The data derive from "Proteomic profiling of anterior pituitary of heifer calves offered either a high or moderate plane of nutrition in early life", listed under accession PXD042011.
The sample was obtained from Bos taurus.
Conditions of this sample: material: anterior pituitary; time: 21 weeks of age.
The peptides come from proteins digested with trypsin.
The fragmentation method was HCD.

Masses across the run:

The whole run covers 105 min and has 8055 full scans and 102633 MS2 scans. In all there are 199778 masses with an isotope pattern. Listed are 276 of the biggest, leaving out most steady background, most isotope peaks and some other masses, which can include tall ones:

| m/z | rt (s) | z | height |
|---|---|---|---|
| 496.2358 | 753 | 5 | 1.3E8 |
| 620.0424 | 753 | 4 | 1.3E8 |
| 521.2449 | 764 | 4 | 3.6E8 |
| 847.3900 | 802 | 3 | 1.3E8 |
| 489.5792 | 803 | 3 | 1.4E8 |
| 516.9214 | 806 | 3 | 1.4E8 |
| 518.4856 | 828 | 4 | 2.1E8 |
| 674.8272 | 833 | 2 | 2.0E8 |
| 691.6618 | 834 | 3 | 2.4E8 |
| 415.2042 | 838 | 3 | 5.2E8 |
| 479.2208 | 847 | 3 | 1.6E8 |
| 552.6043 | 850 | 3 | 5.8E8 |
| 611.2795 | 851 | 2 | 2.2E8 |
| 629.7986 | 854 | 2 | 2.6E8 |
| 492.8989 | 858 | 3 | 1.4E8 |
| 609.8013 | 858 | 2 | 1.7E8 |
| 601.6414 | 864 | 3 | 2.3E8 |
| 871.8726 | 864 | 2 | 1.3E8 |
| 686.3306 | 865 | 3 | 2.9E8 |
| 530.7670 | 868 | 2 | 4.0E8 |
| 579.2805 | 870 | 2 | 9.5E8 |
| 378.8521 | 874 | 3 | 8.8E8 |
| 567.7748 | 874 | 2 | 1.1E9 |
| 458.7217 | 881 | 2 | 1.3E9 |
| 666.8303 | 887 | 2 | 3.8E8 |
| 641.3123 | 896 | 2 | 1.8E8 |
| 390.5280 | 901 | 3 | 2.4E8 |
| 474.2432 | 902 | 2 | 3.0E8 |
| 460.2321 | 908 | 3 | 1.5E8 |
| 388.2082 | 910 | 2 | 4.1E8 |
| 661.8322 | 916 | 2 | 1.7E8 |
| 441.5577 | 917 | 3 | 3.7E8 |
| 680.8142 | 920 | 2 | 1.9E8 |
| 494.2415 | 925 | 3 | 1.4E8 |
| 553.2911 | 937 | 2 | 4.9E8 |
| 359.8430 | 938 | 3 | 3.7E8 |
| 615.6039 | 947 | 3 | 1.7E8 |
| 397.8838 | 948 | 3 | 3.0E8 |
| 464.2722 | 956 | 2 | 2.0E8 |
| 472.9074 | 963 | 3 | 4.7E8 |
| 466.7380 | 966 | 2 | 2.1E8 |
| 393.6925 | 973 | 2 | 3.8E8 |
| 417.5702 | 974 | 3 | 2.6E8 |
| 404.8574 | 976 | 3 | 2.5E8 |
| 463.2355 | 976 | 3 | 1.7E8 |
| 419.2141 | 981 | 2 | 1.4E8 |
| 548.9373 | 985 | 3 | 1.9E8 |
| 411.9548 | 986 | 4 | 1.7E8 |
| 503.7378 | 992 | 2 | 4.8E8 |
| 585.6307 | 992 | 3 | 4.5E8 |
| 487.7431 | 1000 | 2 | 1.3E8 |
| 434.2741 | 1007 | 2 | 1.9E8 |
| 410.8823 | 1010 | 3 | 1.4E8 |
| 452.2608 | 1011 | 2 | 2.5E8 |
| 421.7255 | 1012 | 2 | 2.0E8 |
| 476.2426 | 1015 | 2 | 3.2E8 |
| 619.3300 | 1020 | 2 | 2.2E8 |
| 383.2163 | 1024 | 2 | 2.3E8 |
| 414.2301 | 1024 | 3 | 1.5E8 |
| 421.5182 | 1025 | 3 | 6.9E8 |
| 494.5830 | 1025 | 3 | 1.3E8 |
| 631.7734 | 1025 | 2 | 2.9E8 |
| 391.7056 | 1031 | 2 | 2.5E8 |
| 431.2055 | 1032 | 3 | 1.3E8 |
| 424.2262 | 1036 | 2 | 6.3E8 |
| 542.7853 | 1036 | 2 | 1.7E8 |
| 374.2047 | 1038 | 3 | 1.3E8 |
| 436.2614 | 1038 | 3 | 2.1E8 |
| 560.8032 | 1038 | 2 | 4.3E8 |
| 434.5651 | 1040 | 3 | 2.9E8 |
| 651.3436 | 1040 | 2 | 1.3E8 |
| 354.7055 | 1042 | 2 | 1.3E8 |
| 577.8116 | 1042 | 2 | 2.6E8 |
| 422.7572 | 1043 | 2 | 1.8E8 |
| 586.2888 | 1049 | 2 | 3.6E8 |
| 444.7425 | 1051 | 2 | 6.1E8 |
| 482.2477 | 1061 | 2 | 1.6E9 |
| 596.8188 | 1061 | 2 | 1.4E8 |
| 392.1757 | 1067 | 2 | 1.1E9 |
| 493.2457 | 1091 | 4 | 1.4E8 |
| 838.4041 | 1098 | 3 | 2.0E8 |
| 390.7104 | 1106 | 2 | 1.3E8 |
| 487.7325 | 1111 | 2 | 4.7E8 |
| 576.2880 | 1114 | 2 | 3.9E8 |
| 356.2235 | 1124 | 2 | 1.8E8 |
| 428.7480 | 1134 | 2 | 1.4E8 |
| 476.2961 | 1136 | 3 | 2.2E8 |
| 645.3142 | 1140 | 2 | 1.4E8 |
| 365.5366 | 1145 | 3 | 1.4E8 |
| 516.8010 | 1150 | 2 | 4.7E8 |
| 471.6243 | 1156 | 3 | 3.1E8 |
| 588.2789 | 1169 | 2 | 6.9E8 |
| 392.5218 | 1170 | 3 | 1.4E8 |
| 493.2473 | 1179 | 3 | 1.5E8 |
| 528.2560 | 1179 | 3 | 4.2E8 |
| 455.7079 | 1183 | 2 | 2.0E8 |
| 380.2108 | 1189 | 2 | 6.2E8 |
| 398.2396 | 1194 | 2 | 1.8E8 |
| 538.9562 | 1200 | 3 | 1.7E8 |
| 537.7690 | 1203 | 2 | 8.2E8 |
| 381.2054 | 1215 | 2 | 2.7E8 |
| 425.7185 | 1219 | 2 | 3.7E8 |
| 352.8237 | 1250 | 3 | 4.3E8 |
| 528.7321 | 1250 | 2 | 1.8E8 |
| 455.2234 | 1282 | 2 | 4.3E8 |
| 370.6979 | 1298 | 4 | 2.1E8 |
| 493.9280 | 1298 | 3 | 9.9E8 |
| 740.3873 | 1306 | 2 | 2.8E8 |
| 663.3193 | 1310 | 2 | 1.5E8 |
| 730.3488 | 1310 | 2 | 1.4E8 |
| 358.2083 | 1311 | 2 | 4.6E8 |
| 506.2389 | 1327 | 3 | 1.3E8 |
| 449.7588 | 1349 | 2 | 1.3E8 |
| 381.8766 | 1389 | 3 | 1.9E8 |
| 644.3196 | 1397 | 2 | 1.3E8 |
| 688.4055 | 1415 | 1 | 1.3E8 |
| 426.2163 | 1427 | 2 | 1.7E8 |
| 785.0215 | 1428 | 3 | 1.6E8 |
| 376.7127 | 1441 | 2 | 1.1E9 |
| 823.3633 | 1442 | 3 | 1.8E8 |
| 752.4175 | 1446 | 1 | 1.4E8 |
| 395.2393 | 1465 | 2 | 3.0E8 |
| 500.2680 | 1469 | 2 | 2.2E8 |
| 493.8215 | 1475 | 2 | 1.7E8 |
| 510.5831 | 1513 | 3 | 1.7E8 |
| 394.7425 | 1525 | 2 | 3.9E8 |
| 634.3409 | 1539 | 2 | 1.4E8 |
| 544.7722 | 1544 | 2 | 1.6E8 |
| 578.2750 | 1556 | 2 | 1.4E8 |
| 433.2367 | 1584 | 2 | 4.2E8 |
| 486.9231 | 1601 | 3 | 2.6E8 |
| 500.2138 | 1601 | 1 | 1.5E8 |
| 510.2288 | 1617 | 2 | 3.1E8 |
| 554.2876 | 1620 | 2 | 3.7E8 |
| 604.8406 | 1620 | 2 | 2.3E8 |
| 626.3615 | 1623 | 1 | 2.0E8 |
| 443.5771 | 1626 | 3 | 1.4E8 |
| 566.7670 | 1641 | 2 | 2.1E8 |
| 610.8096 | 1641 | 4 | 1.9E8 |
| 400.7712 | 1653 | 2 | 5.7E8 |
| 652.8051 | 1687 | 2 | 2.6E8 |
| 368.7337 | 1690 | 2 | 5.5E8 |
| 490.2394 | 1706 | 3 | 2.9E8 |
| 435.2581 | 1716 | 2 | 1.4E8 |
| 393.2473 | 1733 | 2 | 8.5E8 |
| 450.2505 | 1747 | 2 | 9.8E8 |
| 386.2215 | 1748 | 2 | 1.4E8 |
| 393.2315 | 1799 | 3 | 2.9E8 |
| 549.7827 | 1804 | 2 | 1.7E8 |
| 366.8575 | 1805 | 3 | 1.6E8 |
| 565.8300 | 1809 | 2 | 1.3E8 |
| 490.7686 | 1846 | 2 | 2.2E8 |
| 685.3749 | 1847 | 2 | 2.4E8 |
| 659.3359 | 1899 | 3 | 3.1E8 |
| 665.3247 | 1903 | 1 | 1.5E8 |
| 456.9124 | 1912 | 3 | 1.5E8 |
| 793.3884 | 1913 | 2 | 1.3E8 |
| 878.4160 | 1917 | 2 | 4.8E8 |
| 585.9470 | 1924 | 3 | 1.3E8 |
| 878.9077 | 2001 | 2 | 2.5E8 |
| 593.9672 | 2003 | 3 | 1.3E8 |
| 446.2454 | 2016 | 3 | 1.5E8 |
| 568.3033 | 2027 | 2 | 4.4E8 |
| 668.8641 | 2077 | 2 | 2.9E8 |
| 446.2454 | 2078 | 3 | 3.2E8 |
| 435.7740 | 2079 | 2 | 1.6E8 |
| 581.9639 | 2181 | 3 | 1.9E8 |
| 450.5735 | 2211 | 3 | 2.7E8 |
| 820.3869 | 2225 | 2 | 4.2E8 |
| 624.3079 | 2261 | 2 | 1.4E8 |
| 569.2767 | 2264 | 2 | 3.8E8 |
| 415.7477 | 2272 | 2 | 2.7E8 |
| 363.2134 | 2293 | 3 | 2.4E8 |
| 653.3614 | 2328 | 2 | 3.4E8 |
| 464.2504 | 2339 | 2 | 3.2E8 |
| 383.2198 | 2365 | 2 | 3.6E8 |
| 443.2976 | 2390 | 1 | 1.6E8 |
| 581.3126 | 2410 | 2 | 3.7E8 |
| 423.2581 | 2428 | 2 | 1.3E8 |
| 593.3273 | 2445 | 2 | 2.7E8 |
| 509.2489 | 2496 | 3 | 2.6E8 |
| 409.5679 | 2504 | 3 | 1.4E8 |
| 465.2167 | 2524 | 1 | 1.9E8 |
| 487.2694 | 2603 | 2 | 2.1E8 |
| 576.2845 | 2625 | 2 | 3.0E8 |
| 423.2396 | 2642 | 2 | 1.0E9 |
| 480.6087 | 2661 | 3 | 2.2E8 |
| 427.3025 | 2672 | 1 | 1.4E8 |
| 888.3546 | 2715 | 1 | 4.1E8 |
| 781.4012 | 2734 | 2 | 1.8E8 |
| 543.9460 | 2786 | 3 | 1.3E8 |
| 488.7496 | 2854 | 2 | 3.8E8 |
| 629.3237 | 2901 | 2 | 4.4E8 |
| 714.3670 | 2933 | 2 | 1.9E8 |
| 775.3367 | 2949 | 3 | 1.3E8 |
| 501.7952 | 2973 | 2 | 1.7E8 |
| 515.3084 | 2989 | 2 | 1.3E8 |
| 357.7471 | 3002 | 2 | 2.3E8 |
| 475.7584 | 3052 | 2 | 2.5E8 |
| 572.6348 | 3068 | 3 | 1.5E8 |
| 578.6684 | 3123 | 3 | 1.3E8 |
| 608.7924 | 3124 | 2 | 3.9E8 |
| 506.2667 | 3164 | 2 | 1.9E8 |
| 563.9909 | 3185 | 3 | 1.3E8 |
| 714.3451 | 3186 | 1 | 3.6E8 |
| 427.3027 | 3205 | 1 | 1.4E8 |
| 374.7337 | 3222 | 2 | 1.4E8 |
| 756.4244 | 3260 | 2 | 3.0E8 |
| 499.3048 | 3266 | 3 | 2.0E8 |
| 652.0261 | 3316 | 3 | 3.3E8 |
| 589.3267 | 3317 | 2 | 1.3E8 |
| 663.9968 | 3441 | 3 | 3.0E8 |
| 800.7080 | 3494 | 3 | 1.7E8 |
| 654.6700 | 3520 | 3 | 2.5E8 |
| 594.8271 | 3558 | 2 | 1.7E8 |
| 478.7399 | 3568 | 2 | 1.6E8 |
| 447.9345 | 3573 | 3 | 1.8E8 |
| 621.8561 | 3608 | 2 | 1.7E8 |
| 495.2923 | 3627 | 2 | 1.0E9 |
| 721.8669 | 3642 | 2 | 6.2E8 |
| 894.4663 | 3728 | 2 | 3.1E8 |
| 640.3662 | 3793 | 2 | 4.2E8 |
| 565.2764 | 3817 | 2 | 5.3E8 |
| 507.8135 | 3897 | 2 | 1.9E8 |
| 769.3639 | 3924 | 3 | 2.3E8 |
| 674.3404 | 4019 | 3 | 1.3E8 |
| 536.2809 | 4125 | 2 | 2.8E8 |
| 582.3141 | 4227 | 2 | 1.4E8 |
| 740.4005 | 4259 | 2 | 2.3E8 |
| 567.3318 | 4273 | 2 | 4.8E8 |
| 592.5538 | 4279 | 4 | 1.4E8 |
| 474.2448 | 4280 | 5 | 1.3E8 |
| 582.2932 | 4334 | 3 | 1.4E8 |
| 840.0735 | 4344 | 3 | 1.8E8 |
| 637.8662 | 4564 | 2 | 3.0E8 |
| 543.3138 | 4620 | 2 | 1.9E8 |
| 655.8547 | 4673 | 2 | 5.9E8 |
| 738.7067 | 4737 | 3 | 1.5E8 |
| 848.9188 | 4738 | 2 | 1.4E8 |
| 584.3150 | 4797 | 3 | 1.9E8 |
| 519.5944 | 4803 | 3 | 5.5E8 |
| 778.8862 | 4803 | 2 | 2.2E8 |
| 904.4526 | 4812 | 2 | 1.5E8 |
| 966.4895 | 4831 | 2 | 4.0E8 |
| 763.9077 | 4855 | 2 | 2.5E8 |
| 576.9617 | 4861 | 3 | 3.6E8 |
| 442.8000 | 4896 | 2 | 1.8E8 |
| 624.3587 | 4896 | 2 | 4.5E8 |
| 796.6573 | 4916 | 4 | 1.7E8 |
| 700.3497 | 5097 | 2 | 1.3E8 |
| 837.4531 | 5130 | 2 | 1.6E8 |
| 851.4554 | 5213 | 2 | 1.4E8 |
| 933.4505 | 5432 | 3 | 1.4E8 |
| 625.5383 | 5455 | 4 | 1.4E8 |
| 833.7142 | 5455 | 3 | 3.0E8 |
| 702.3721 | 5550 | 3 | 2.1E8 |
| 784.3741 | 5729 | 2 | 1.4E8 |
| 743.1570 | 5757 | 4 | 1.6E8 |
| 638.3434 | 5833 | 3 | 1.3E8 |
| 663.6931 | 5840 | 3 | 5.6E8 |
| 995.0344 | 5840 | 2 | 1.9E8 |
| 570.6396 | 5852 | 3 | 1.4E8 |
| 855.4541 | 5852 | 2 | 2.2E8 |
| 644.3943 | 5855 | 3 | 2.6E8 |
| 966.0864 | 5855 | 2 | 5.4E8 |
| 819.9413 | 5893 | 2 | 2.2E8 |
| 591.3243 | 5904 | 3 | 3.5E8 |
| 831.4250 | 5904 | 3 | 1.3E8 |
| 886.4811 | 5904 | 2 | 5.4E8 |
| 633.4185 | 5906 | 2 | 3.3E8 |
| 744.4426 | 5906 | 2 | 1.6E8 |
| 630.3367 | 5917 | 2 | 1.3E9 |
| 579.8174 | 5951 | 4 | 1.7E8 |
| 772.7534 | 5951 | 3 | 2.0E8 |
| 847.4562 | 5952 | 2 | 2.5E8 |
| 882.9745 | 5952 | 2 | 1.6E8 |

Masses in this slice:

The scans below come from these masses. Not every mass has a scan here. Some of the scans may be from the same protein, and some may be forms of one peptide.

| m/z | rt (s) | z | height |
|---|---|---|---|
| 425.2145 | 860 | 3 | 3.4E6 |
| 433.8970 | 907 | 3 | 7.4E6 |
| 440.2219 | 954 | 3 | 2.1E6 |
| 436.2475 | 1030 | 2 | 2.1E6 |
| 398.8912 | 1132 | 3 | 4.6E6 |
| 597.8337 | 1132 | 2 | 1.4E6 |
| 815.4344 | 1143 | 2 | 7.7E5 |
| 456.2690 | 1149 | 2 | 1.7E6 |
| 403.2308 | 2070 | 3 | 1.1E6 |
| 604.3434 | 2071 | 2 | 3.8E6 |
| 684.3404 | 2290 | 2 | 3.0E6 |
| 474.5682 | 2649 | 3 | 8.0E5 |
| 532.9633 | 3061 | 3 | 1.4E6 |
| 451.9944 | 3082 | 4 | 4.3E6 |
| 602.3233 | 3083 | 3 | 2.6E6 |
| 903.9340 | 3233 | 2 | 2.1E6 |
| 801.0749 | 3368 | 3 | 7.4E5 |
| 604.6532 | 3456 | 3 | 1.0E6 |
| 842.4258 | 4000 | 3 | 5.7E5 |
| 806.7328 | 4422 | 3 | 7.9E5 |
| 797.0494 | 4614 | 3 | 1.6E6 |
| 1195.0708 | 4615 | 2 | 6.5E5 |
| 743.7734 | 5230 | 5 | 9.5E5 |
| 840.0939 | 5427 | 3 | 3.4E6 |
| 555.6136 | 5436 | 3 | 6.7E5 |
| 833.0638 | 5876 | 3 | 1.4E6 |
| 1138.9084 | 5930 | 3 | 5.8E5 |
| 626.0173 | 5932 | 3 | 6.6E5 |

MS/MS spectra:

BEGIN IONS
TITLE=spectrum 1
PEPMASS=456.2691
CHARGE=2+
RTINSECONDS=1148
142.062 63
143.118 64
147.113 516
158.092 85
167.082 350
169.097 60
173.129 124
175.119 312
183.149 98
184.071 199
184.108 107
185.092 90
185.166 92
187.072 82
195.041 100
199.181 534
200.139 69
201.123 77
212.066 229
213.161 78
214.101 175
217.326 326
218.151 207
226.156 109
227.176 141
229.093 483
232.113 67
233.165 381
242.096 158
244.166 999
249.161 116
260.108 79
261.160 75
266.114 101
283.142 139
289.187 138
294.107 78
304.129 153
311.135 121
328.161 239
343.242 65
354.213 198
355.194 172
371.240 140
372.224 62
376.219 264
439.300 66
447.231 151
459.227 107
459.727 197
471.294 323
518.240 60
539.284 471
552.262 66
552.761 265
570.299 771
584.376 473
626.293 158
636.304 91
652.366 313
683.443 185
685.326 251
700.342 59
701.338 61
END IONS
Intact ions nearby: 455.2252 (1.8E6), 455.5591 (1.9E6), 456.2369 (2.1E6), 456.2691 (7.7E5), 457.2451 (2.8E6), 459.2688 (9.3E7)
Annotated peaks: 147.113 y1 +K, 244.166 y2 +P, 372.224 y3 +Q, 471.294 y4 +V, 584.376 y5 +L, 683.443 y6 +V, 229.093 b2 +NN, 328.161 b3 +V, 226.156 y2-H2O, 354.213 y3-H2O, 355.194 y3-NH3, 212.066 b2-NH3, 311.135 b3-NH3
Peptide candidates:
  NNVLVQPK - very strong
Further peaks fit a co-eluting peptide: QMIYSAAK/2 at m/z 456.24, with 218.151 y2, 260.108 b2, 289.187 y3, 376.219 y4, 539.284 y5, 652.366 y6

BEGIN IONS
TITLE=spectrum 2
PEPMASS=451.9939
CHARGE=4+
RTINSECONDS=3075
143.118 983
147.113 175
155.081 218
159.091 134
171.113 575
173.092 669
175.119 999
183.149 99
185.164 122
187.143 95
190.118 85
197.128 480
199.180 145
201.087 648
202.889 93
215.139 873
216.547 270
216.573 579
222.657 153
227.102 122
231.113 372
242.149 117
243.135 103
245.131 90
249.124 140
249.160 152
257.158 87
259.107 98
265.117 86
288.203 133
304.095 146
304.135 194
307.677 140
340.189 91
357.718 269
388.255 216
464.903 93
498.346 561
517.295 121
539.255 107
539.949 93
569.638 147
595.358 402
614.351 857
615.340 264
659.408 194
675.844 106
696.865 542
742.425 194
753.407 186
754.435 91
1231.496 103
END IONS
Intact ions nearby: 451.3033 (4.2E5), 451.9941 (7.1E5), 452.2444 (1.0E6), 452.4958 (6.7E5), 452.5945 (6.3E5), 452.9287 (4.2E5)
Annotated peaks: 175.119 y1 +R, 222.657 y3 2+ +LR, 615.340 y9 2+, 696.865 y10 2+ +Y, 753.407 y11 2+ +I, 171.113 b2 +VA, 143.118 a2
Peptide candidates:
  VAEIYEEELRELRR - strong

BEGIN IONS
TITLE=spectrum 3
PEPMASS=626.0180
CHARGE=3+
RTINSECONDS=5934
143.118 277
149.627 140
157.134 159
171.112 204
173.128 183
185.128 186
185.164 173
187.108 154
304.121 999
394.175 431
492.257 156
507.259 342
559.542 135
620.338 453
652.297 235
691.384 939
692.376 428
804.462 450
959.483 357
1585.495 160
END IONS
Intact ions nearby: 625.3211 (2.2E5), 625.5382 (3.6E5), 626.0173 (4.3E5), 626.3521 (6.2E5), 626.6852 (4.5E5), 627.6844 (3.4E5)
Annotated peaks: 394.175 y3 +C(+57.02)SK, 507.259 y4 +I, 620.338 y5 +I, 691.384 y6 +A, 804.462 y7 +I, 187.108 b2 +VS, 492.257 b5 +PHA, 959.483 b9, 157.134 int IA-CO, 185.128 int IA
Peptide candidates:
  VSPHAPLQELIAIIC(+57.02)SK - very strong

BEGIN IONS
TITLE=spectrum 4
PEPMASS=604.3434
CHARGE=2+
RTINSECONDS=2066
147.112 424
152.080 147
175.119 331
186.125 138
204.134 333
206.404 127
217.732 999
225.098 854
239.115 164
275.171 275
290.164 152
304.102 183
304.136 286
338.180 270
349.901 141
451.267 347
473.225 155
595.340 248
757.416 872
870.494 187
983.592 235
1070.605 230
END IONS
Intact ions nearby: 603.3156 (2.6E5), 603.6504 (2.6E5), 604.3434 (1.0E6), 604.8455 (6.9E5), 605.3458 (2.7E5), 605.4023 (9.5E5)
Annotated peaks: 147.112 y1 +K, 204.134 y2 +G, 275.171 y3 +A, 757.416 y8, 870.494 y9 +L, 983.592 y10 +L, 1070.605 y11 +S, 225.098 b2 +HS, 338.180 b3 +L, 451.267 b4 +L, 186.125 y2-H2O, 595.340 parent-H2O 2+
Peptide candidates:
  HSLLPASNLAGK - very strong

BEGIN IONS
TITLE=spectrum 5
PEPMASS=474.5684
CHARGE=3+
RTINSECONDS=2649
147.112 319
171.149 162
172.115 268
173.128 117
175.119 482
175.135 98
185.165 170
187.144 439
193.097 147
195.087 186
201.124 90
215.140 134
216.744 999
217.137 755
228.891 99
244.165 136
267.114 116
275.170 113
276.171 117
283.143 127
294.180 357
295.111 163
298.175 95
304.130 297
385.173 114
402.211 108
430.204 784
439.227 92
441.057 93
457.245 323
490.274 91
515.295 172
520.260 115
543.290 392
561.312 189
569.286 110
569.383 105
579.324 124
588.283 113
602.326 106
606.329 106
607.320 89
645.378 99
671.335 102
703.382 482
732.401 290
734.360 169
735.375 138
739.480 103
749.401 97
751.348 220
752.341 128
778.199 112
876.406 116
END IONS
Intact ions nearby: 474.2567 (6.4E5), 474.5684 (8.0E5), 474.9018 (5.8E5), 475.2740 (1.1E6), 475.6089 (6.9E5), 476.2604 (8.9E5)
Annotated peaks: 147.112 y1 +K, 294.180 y2 +F, 457.245 y3 +Y, 588.283 y4 +M, 751.348 y5 +Y, 430.204 b4, 543.290 b5 +I, 276.171 y2-H2O, 402.211 a4, 515.295 a5
Peptide candidates:
  SRGEIQYMYFK - very strong

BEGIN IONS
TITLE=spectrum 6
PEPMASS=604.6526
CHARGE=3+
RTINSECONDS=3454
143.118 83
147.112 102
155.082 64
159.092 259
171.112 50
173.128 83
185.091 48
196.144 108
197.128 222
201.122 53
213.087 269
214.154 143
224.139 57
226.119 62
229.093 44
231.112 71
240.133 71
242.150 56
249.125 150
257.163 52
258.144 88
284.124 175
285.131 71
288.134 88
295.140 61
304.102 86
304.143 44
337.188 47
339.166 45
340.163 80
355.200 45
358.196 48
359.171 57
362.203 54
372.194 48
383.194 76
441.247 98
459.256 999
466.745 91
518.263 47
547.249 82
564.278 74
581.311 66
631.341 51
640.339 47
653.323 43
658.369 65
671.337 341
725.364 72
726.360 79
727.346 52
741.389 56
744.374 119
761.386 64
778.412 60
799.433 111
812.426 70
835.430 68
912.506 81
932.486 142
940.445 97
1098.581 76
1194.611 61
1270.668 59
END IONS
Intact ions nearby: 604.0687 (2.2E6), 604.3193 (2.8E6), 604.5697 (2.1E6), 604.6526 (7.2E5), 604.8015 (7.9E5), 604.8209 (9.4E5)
Annotated peaks: 147.112 y1 +K, 940.445 y9, 285.131 b2 +HF, 658.369 b5 +FIL
Peptide candidates:
  HFFILLTPANHSTADK - very weak
Further peaks fit a co-eluting peptide: QLNNKYPDAVATWLKPDPSQK/4 at m/z 604.07, with 242.150 b2, 362.203 y3, 459.256 y4, 671.337 y6, 799.433 y7

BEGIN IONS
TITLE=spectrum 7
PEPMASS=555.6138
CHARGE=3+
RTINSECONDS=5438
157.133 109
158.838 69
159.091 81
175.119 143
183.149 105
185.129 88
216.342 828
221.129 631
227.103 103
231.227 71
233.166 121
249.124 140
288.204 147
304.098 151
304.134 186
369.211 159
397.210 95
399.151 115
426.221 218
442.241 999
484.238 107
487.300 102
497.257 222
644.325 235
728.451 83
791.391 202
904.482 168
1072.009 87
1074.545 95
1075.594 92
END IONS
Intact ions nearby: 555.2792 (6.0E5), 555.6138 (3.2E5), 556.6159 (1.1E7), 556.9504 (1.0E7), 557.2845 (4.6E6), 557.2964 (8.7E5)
Annotated peaks: 175.119 y1 +R, 426.221 y4 +GGH, 497.257 y5 +A, 644.325 y6 +F, 791.391 y7 +F, 904.482 y8 +L, 249.124 b2 +TF, 221.129 a2, 397.210 int PEGI, 399.151 int DPEG
Peptide candidates:
  TFDPEGILFFAGGHR at M+1 - very strong

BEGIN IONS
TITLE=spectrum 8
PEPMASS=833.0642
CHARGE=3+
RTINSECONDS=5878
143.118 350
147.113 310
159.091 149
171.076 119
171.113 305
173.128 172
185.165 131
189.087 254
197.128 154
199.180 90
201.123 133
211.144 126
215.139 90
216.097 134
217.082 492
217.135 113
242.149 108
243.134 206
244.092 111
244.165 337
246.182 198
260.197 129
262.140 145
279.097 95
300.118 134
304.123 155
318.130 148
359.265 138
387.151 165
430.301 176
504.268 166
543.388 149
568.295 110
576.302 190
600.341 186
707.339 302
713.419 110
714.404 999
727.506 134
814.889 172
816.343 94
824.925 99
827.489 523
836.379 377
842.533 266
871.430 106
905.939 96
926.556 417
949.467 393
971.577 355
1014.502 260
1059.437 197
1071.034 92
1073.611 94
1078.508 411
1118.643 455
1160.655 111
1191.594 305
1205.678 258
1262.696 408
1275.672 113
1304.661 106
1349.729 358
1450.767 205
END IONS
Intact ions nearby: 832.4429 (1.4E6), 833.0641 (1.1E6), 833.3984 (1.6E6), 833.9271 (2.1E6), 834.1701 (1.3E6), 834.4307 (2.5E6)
Annotated peaks: 147.113 y1 +K, 262.140 y2 +D, 504.268 y4 +LE, 714.404 y6 +PL, 827.489 y7 +L, 926.556 y8 +V, 1160.655 y10 +SF, 1275.672 y11 +D, 1059.437 b9, 300.118 int PSD, 387.151 int PSDS, 568.295 int PLLED, 159.091 immonium W
Peptide candidates:
  KPSDSWDQDYDSFVLPLLEDK - very strong

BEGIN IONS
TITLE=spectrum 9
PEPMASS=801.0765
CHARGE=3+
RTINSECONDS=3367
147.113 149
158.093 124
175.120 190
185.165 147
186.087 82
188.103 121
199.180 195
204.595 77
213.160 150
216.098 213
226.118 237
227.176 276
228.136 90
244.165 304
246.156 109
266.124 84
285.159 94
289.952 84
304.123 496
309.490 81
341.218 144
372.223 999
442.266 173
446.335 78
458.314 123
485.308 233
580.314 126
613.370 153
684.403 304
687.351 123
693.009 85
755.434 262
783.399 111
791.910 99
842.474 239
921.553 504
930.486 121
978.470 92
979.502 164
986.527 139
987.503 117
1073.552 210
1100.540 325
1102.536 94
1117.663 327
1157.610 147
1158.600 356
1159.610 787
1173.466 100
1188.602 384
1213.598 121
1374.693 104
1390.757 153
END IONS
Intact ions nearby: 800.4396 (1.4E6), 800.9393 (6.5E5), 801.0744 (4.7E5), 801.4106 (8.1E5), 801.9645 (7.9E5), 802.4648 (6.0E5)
Annotated peaks: 147.113 y1 +K, 372.223 y3 +PQ, 485.308 y4 +L, 613.370 y5 +Q, 684.403 y6 +A, 755.434 y7 +A, 842.474 y8 +S, 986.527 y10 +GS, 1073.552 y11 +S, 1188.602 y12 +D, 266.124 b3 +GAH, 687.351 b8, 1100.540 b12
Peptide candidates:
  GAHPGPGLLDNAIDSGSSAAQLPQK - very strong

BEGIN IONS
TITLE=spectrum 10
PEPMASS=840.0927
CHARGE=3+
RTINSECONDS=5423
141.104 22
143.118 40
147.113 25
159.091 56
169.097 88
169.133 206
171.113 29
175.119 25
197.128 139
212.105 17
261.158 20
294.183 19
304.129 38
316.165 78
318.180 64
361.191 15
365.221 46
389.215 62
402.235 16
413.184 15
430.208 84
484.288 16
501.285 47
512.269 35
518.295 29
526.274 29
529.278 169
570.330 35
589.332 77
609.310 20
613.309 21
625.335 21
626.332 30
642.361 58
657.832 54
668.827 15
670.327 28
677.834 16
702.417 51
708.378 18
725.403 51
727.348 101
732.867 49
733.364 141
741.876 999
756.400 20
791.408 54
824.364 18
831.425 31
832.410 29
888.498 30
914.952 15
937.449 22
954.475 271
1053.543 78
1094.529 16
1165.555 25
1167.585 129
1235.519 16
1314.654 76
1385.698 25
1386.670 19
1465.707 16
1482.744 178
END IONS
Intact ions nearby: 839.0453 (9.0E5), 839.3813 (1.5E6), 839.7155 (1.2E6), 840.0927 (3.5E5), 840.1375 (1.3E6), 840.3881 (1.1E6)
Annotated peaks: 175.119 y1 +R, 832.410 y7, 914.952 y17 2+, 212.105 b3-H2O
Peptide candidates:
  GTAFVTLLNGEQAEAAISAFHQSR - weak

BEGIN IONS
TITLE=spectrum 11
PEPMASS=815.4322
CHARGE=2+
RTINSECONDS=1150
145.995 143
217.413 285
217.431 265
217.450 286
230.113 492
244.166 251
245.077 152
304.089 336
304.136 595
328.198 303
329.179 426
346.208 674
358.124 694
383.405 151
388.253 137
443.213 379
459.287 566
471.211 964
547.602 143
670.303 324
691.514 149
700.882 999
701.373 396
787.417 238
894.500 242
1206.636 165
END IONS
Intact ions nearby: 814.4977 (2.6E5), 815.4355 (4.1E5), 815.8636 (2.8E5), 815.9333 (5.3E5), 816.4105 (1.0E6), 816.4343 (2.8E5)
Annotated peaks: 244.166 y2 +PK, 894.500 y8, 1206.636 y11 +PSQ, 700.882 y13 2+ +PP, 230.113 b2 +TQ
Peptide candidates:
  TQPPPSQPLPQSQPK - strong

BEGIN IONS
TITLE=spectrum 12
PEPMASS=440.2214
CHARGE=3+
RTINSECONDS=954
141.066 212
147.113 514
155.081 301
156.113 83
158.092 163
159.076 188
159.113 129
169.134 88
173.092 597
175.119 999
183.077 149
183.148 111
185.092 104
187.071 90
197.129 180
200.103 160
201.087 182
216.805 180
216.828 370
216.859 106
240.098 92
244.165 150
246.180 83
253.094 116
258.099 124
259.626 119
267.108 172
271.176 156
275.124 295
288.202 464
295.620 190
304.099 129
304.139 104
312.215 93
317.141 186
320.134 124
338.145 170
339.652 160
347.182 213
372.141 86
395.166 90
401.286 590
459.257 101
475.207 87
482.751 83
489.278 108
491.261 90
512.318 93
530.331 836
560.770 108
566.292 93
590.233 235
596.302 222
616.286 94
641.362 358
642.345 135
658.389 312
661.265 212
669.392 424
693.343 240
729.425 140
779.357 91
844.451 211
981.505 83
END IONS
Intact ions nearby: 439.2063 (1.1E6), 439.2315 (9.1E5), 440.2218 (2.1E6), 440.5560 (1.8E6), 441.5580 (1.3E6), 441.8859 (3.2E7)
Annotated peaks: 175.119 y1 +R, 288.202 y2 +L, 401.286 y3 +I, 530.331 y4 +E, 658.389 y5 +Q, 729.425 y6 +A, 844.451 y7 +D, 981.505 y8 +H, 491.261 y8 2+, 201.087 b2 +AE, 338.145 b3 +H, 475.207 b4 +H, 590.233 b5 +D, 295.620 b5 2+, 661.265 b6 +A, 395.166 b7 2+ +Q, 158.092 y1-NH3, 271.176 y2-NH3, 512.318 y4-H2O, 641.362 y5-NH3, 482.751 y8-NH3 2+, 183.077 b2-H2O, 320.134 b3-H2O, 173.092 a2, 159.076 int DA-CO, 187.071 int DA, 200.103 int AQ, 253.094 int HD, 267.108 int EH, 275.124 int HH
Peptide candidates:
  AEHHDAQEILR - very strong

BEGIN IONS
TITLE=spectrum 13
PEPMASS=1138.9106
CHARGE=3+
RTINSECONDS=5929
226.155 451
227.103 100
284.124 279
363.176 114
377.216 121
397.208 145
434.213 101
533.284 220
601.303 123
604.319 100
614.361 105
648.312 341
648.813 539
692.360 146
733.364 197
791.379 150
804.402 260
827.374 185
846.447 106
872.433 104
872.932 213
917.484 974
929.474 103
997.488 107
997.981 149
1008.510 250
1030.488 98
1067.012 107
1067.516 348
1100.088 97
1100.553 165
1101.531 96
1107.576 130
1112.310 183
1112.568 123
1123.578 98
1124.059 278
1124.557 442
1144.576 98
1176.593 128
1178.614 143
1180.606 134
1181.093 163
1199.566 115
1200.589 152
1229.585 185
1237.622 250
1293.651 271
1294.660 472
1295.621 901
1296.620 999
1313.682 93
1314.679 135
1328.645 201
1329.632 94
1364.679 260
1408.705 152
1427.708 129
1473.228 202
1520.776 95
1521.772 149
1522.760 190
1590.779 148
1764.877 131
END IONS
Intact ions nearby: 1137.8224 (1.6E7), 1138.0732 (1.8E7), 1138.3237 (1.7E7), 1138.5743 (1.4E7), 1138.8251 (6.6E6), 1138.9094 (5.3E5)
Annotated peaks: 377.216 y3 +TTR, 1008.510 y8, 1107.576 y9 +V, 1178.614 y10 +A, 1293.651 y11 +D, 1364.679 y12 +A, 614.361 b6, 1176.593 b12
Peptide candidates:
  LGSTRVPSSYGAGELLDFSLADAVNQEFLTTR - strong

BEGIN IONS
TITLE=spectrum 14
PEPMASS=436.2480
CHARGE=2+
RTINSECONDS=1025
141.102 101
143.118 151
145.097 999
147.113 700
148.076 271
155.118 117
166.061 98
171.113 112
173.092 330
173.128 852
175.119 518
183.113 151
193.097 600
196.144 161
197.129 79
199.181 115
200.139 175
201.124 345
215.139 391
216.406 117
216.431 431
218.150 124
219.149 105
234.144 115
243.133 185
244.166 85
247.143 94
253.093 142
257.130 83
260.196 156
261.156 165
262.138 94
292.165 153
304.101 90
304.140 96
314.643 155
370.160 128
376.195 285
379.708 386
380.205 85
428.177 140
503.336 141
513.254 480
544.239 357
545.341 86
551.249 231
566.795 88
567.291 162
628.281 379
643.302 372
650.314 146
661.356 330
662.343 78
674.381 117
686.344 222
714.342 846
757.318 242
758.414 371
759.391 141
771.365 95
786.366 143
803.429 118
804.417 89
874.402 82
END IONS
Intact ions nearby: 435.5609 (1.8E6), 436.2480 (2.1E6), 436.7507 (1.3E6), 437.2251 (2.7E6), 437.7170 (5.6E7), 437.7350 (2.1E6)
Annotated peaks: 147.113 y1 +K, 218.150 y2 +A, 661.356 y6, 758.414 y7 +P, 379.708 y7 2+, 200.139 y2-H2O, 201.124 y2-NH3
Peptide candidates:
  IPSNELAK - very strong

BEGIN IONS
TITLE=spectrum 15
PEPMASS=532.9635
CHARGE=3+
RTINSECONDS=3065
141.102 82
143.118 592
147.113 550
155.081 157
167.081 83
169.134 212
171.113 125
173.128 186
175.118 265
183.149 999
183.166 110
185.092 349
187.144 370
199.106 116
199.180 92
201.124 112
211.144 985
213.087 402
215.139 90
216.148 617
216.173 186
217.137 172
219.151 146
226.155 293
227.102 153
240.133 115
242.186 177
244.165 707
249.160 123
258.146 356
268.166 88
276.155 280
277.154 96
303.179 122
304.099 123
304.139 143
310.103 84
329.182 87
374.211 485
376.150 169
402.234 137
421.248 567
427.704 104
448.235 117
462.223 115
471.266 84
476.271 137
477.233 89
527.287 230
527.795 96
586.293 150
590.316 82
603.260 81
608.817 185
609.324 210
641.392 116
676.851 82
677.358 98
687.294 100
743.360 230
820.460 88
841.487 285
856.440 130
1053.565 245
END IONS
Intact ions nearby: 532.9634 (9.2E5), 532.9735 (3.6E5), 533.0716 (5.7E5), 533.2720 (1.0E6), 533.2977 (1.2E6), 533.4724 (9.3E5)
Annotated peaks: 147.113 y1 +K, 402.234 y4 +PGT, 841.487 y8, 421.248 y8 2+, 1053.565 y10 +PD, 527.287 y10 2+, 608.817 y11 2+ +Y, 171.113 b2 +GL, 268.166 b3 +P, 143.118 a2, 376.150 int YPD, 609.324 y11 2+ iso1
Peptide candidates:
  GLPLYPDPSRVPGTK - very strong

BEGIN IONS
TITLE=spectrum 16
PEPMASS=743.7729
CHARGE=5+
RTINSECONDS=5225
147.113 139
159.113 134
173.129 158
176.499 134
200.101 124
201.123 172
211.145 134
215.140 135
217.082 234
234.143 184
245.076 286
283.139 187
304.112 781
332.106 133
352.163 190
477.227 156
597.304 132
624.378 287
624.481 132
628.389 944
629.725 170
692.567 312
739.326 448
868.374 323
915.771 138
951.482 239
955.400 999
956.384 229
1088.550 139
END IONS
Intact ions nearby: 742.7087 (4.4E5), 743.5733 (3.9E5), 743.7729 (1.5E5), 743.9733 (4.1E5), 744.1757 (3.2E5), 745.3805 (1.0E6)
Annotated peaks: 147.113 y1 +K, 234.143 y2 +S, 477.227 y4 +DQ, 739.326 y6 +DF, 868.374 y7 +E, 955.400 y8 +S, 624.378 b6, 283.139 b3-H2O, 304.112 int SES
Peptide candidates:
  DGKPLLPEAEEKPKPLSESELIDELSEDFDQSK at M+2 - weak

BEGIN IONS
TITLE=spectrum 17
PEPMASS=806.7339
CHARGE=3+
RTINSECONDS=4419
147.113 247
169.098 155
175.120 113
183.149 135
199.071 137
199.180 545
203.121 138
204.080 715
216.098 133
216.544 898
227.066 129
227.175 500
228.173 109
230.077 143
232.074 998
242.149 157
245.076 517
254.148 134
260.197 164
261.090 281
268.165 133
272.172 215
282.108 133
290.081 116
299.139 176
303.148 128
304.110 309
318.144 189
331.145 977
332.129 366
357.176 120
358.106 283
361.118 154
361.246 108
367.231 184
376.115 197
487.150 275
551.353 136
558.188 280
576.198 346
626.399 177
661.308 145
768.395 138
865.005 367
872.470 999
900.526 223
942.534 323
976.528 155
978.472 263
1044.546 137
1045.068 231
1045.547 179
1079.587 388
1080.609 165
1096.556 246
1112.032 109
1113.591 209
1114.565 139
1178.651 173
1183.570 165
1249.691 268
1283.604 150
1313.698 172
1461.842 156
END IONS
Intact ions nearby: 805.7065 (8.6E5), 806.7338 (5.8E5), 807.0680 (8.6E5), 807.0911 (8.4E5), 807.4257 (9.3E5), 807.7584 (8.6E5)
Annotated peaks: 147.113 y1 +K, 260.197 y2 +L, 361.246 y3 +T, 976.528 y9, 1113.591 y10 +H, 1313.698 y12 +SL, 872.470 y16 2+, 245.076 b2 +ED, 376.115 b3 +M, 576.198 b5 +EA, 1096.556 y10-NH3, 227.066 b2-H2O, 358.106 b3-H2O, 487.150 b4-H2O, 558.188 b5-H2O, 254.148 int VPG, 268.165 int AVP, 318.144 int PGY, 332.129 int MEA
Peptide candidates:
  EDMEAVPGYLSLHQSAESLTLK - strong

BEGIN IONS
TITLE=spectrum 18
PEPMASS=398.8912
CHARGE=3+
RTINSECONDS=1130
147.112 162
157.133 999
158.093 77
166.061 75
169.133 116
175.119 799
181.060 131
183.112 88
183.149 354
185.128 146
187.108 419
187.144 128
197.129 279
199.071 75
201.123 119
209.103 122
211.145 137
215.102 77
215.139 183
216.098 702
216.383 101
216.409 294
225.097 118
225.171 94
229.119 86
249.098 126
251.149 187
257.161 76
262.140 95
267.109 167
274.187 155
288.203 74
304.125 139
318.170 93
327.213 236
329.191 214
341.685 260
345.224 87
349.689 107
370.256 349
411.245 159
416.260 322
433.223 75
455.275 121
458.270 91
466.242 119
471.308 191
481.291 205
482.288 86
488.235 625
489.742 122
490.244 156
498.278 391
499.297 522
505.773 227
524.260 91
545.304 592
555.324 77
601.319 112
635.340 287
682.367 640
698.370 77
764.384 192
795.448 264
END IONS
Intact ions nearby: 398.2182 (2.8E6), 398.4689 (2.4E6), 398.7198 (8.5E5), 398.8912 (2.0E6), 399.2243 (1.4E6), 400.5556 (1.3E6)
Annotated peaks: 175.119 y1 +R, 274.187 y2 +V, 345.224 y3 +A, 416.260 y4 +A, 545.304 y5 +E, 682.367 y6 +H, 341.685 y6 2+, 795.448 y7 +I, 505.773 y9 2+ +SQ, 185.128 b2 +AL, 158.093 y1-NH3, 257.161 y2-NH3, 327.213 y3-H2O, 157.133 a2, 466.242 int SQIH
Peptide candidates:
  ALSQIHEAAVR - very strong

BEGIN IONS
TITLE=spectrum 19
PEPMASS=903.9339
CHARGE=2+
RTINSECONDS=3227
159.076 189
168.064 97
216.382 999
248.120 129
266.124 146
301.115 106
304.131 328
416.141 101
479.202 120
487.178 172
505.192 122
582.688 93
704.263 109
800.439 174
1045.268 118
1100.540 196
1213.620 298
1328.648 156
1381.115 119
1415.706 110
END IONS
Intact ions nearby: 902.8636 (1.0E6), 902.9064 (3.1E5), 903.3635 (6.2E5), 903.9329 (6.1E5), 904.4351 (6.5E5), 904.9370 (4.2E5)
Relative to scan 9, the neutral mass is about 594.35 Da lighter. Recurring here: scan 9's b3 and b12. Shifted by that mass: that scan's y8 to 248.120 (y3 here), y11 to 479.202 (y6 here).
Annotated peaks: 248.120 y3 +SAA, 479.202 y6 +SGS, 266.124 b3 +GAH, 800.439 b9, 1100.540 b12 +DNA, 1213.620 b13 +I, 1328.648 b14 +D, 1415.706 b15 +S
Peptide candidates:
  GAHPGPGLLDNAIDSGSSAA - strong

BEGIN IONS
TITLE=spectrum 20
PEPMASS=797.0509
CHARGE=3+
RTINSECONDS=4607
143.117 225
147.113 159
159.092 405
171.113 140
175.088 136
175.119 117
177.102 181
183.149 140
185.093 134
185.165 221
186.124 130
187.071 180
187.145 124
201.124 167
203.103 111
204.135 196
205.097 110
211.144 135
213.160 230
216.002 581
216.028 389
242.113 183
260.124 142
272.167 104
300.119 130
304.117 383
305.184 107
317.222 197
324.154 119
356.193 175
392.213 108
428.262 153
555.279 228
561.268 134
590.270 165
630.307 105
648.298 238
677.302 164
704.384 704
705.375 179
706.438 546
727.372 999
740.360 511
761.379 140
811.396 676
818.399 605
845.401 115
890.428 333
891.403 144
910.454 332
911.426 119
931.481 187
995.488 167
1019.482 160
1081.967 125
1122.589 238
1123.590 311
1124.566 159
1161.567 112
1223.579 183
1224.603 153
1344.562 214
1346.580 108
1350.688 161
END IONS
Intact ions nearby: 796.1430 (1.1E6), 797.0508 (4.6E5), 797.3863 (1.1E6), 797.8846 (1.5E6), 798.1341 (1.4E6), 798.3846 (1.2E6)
Annotated peaks: 175.119 y1 +R, 272.167 y2 +P, 428.262 y4 +VG, 727.372 y7 +PSD, 890.428 y8 +Y, 1019.482 y9 +E, 211.144 b2 +LP, 704.384 b7, 1223.579 b12, 891.403 y16-NH3 2+, 183.149 a2, 300.119 int PDS, 324.154 int PPE
Peptide candidates:
  LPPEPGLPDSYGFEYPSDVGPR - strong

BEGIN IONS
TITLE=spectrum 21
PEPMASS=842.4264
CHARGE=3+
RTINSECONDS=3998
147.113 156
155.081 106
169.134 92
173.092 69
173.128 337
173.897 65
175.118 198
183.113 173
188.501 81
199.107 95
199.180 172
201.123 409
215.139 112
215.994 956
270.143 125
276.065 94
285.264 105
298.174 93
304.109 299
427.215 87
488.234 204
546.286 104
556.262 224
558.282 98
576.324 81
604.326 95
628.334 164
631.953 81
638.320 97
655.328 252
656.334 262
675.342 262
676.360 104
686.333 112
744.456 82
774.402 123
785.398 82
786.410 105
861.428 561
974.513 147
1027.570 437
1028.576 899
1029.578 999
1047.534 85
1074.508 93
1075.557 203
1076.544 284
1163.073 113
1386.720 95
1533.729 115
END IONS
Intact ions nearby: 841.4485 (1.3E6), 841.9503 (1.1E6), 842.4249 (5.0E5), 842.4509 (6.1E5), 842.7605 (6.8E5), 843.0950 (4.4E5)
Annotated peaks: 175.118 y1 +R, 546.286 y4 +ELE, 774.402 y6 +VE, 861.428 y7 +S, 974.513 y8 +I, 1075.557 y9 +T, 1533.729 y13, 1047.534 y18 2+, 1163.073 y21 2+ +SSG, 201.123 b2 +VT, 628.334 b7, 183.113 b2-H2O, 270.143 b3-H2O, 173.128 a2
Peptide candidates:
  VTSSGPVINHGSWQTISVEELER - very strong
Further peaks fit a co-eluting peptide: TPVEEVPAAIAPFQGR/2 at m/z 841.45, with 199.107 b2, 298.174 b3, 427.215 b4, 556.262 b5, 655.328 b6, 1027.570 y10

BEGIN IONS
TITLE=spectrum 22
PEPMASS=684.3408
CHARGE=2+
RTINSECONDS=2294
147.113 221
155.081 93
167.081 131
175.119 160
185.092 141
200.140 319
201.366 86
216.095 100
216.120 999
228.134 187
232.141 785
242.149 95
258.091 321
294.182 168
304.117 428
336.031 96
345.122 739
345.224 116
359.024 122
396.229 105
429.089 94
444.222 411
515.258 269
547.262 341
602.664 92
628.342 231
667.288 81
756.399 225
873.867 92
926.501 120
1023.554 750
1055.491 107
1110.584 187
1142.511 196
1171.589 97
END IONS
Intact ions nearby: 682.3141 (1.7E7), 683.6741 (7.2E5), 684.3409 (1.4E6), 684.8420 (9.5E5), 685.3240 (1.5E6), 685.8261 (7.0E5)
Annotated peaks: 175.119 y1 +R, 232.141 y2 +G, 444.222 y4 +PD, 515.258 y5 +A, 628.342 y6 +L, 756.399 y7 +Q, 926.501 y9 +GL, 1023.554 y10 +P, 1110.584 y11 +S, 258.091 b2 +C(+57.02)P, 345.122 b3 +S, 155.081 int PG, 167.081 int PS-H2O, 185.092 int PS, 242.149 int LQ
Peptide candidates:
  C(+57.02)PSPGLQLAPDGR - very strong

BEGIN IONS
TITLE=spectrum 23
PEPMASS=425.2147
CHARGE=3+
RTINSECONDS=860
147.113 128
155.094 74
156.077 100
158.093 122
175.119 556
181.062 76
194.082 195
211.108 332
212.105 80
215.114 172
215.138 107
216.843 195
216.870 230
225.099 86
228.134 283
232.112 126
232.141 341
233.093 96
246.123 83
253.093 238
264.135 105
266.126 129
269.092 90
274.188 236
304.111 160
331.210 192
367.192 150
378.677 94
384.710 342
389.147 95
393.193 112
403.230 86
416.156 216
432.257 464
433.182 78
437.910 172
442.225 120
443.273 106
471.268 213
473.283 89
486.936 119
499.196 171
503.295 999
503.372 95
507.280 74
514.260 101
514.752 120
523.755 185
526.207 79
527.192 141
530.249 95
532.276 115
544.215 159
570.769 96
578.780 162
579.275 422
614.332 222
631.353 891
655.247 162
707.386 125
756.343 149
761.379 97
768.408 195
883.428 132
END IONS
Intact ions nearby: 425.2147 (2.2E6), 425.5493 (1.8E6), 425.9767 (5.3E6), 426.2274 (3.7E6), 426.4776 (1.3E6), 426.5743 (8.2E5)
Annotated peaks: 175.119 y1 +R, 232.141 y2 +G, 331.210 y3 +V, 432.257 y4 +T, 503.295 y5 +A, 631.353 y6 +Q, 768.408 y7 +H, 384.710 y7 2+, 442.225 y8 2+ +D, 523.755 y9 2+ +Y, 228.134 b2 +VQ, 158.093 y1-NH3, 215.114 y2-NH3, 614.332 y6-NH3, 514.752 y9-H2O 2+, 578.780 y10-H2O 2+, 579.275 y10-NH3 2+, 211.108 b2-NH3, 225.099 int DH-CO, 253.093 int DH, 266.126 int HQ, 416.156 int YDH, 544.215 int QYDH
Peptide candidates:
  VQYDHQATVGR - very strong

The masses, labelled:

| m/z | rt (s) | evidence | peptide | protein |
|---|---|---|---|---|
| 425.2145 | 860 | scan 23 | VQYDHQATVGR | SEC14L4 |
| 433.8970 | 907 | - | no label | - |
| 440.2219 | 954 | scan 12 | AEHHDAQEILR | SGSM2 |
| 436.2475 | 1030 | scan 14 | IPSNELAK | MYOF |
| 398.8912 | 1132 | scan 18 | ALSQIHEAAVR | MYOF |
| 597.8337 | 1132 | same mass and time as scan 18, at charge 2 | ALSQIHEAAVR | MYOF |
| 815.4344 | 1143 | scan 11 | TQPPPSQPLPQSQPK | AAK1 |
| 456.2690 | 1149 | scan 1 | NNVLVQPK | SGSM2 |
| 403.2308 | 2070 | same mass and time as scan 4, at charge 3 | HSLLPASNLAGK | RAVER1 |
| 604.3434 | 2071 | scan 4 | HSLLPASNLAGK | RAVER1 |
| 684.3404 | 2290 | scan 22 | C(+57.02)PSPGLQLAPDGR | NPNT |
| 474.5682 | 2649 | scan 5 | SRGEIQYMYFK | USP47 |
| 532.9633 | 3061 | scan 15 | GLPLYPDPSRVPGTK | AAK1 |
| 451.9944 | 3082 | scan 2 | VAEIYEEELRELRR | DES |
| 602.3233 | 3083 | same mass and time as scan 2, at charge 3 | VAEIYEEELRELRR | DES |
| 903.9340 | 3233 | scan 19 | GAHPGPGLLDNAIDSGSSAA | SDC3 |
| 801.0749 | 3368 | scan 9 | GAHPGPGLLDNAIDSGSSAAQLPQK | SDC3 |
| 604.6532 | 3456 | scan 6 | HFFILLTPANHSTADK (only a guess) | VPS13A, if the peptide is right |
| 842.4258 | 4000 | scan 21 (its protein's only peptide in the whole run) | VTSSGPVINHGSWQTISVEELER | GAS6 (rests on one peptide) |
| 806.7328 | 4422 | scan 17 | EDMEAVPGYLSLHQSAESLTLK | SGSM2 |
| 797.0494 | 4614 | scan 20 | LPPEPGLPDSYGFEYPSDVGPR | RAVER1 |
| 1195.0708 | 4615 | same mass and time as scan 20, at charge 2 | LPPEPGLPDSYGFEYPSDVGPR | RAVER1 |
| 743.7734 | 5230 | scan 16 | DGKPLLPEAEEKPKPLSESELIDELSEDFDQSK at M+2 (uncertain) | Calpastatin (Q9XSX1), if the peptide is right |
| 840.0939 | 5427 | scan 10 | GTAFVTLLNGEQAEAAISAFHQSR (uncertain) | RAVER1, if the peptide is right |
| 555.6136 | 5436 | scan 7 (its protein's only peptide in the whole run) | TFDPEGILFFAGGHR at M+1 | GAS6 (rests on one peptide) |
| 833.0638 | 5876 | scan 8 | KPSDSWDQDYDSFVLPLLEDK | TWF1 |
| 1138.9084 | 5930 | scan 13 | LGSTRVPSSYGAGELLDFSLADAVNQEFLTTR | DES |
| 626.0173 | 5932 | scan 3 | VSPHAPLQELIAIIC(+57.02)SK | COBLL1 |

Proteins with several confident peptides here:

- Scans 1, 12 and 17: 3 peptides of Small G protein signaling modulator 2 (SGSM2, A0AAA9S980). These scans cover residues 268-297 and 1028-1038 of its 1054 residues.
- Scans 2 and 13: 2 peptides of Desmin (DES, O62654). These scans cover residues 74-105 and 151-164 of its 470 residues.
- Scans 4 and 20: 2 peptides of Ribonucleoprotein PTB-binding 1 (RAVER1, A0A3Q1MGH1). These scans cover residues 530-541 and 594-615 of its 772 residues. Scan 10 may belong here too.
- Scans 7 and 21: 2 peptides of Growth arrest-specific protein 6 (GAS6, A0A3Q1MAA6). These scans cover residues 322-336 and 362-384 of its 762 residues.
- Scans 9 and 19: 2 peptides of Syndecan (SDC3, A0AAA9SMH7). These scans cover residues 514-538 of its 603 residues.
- Scans 11 and 15: 2 peptides of AP2-associated protein kinase 1 (AAK1, H2XJE8). These scans cover residues 421-435 and 880-894 of its 1226 residues.
- Scans 14 and 18: 2 peptides of Myoferlin (MYOF, F1N3I4). These scans cover residues 681-688 and 728-738 of its 2045 residues.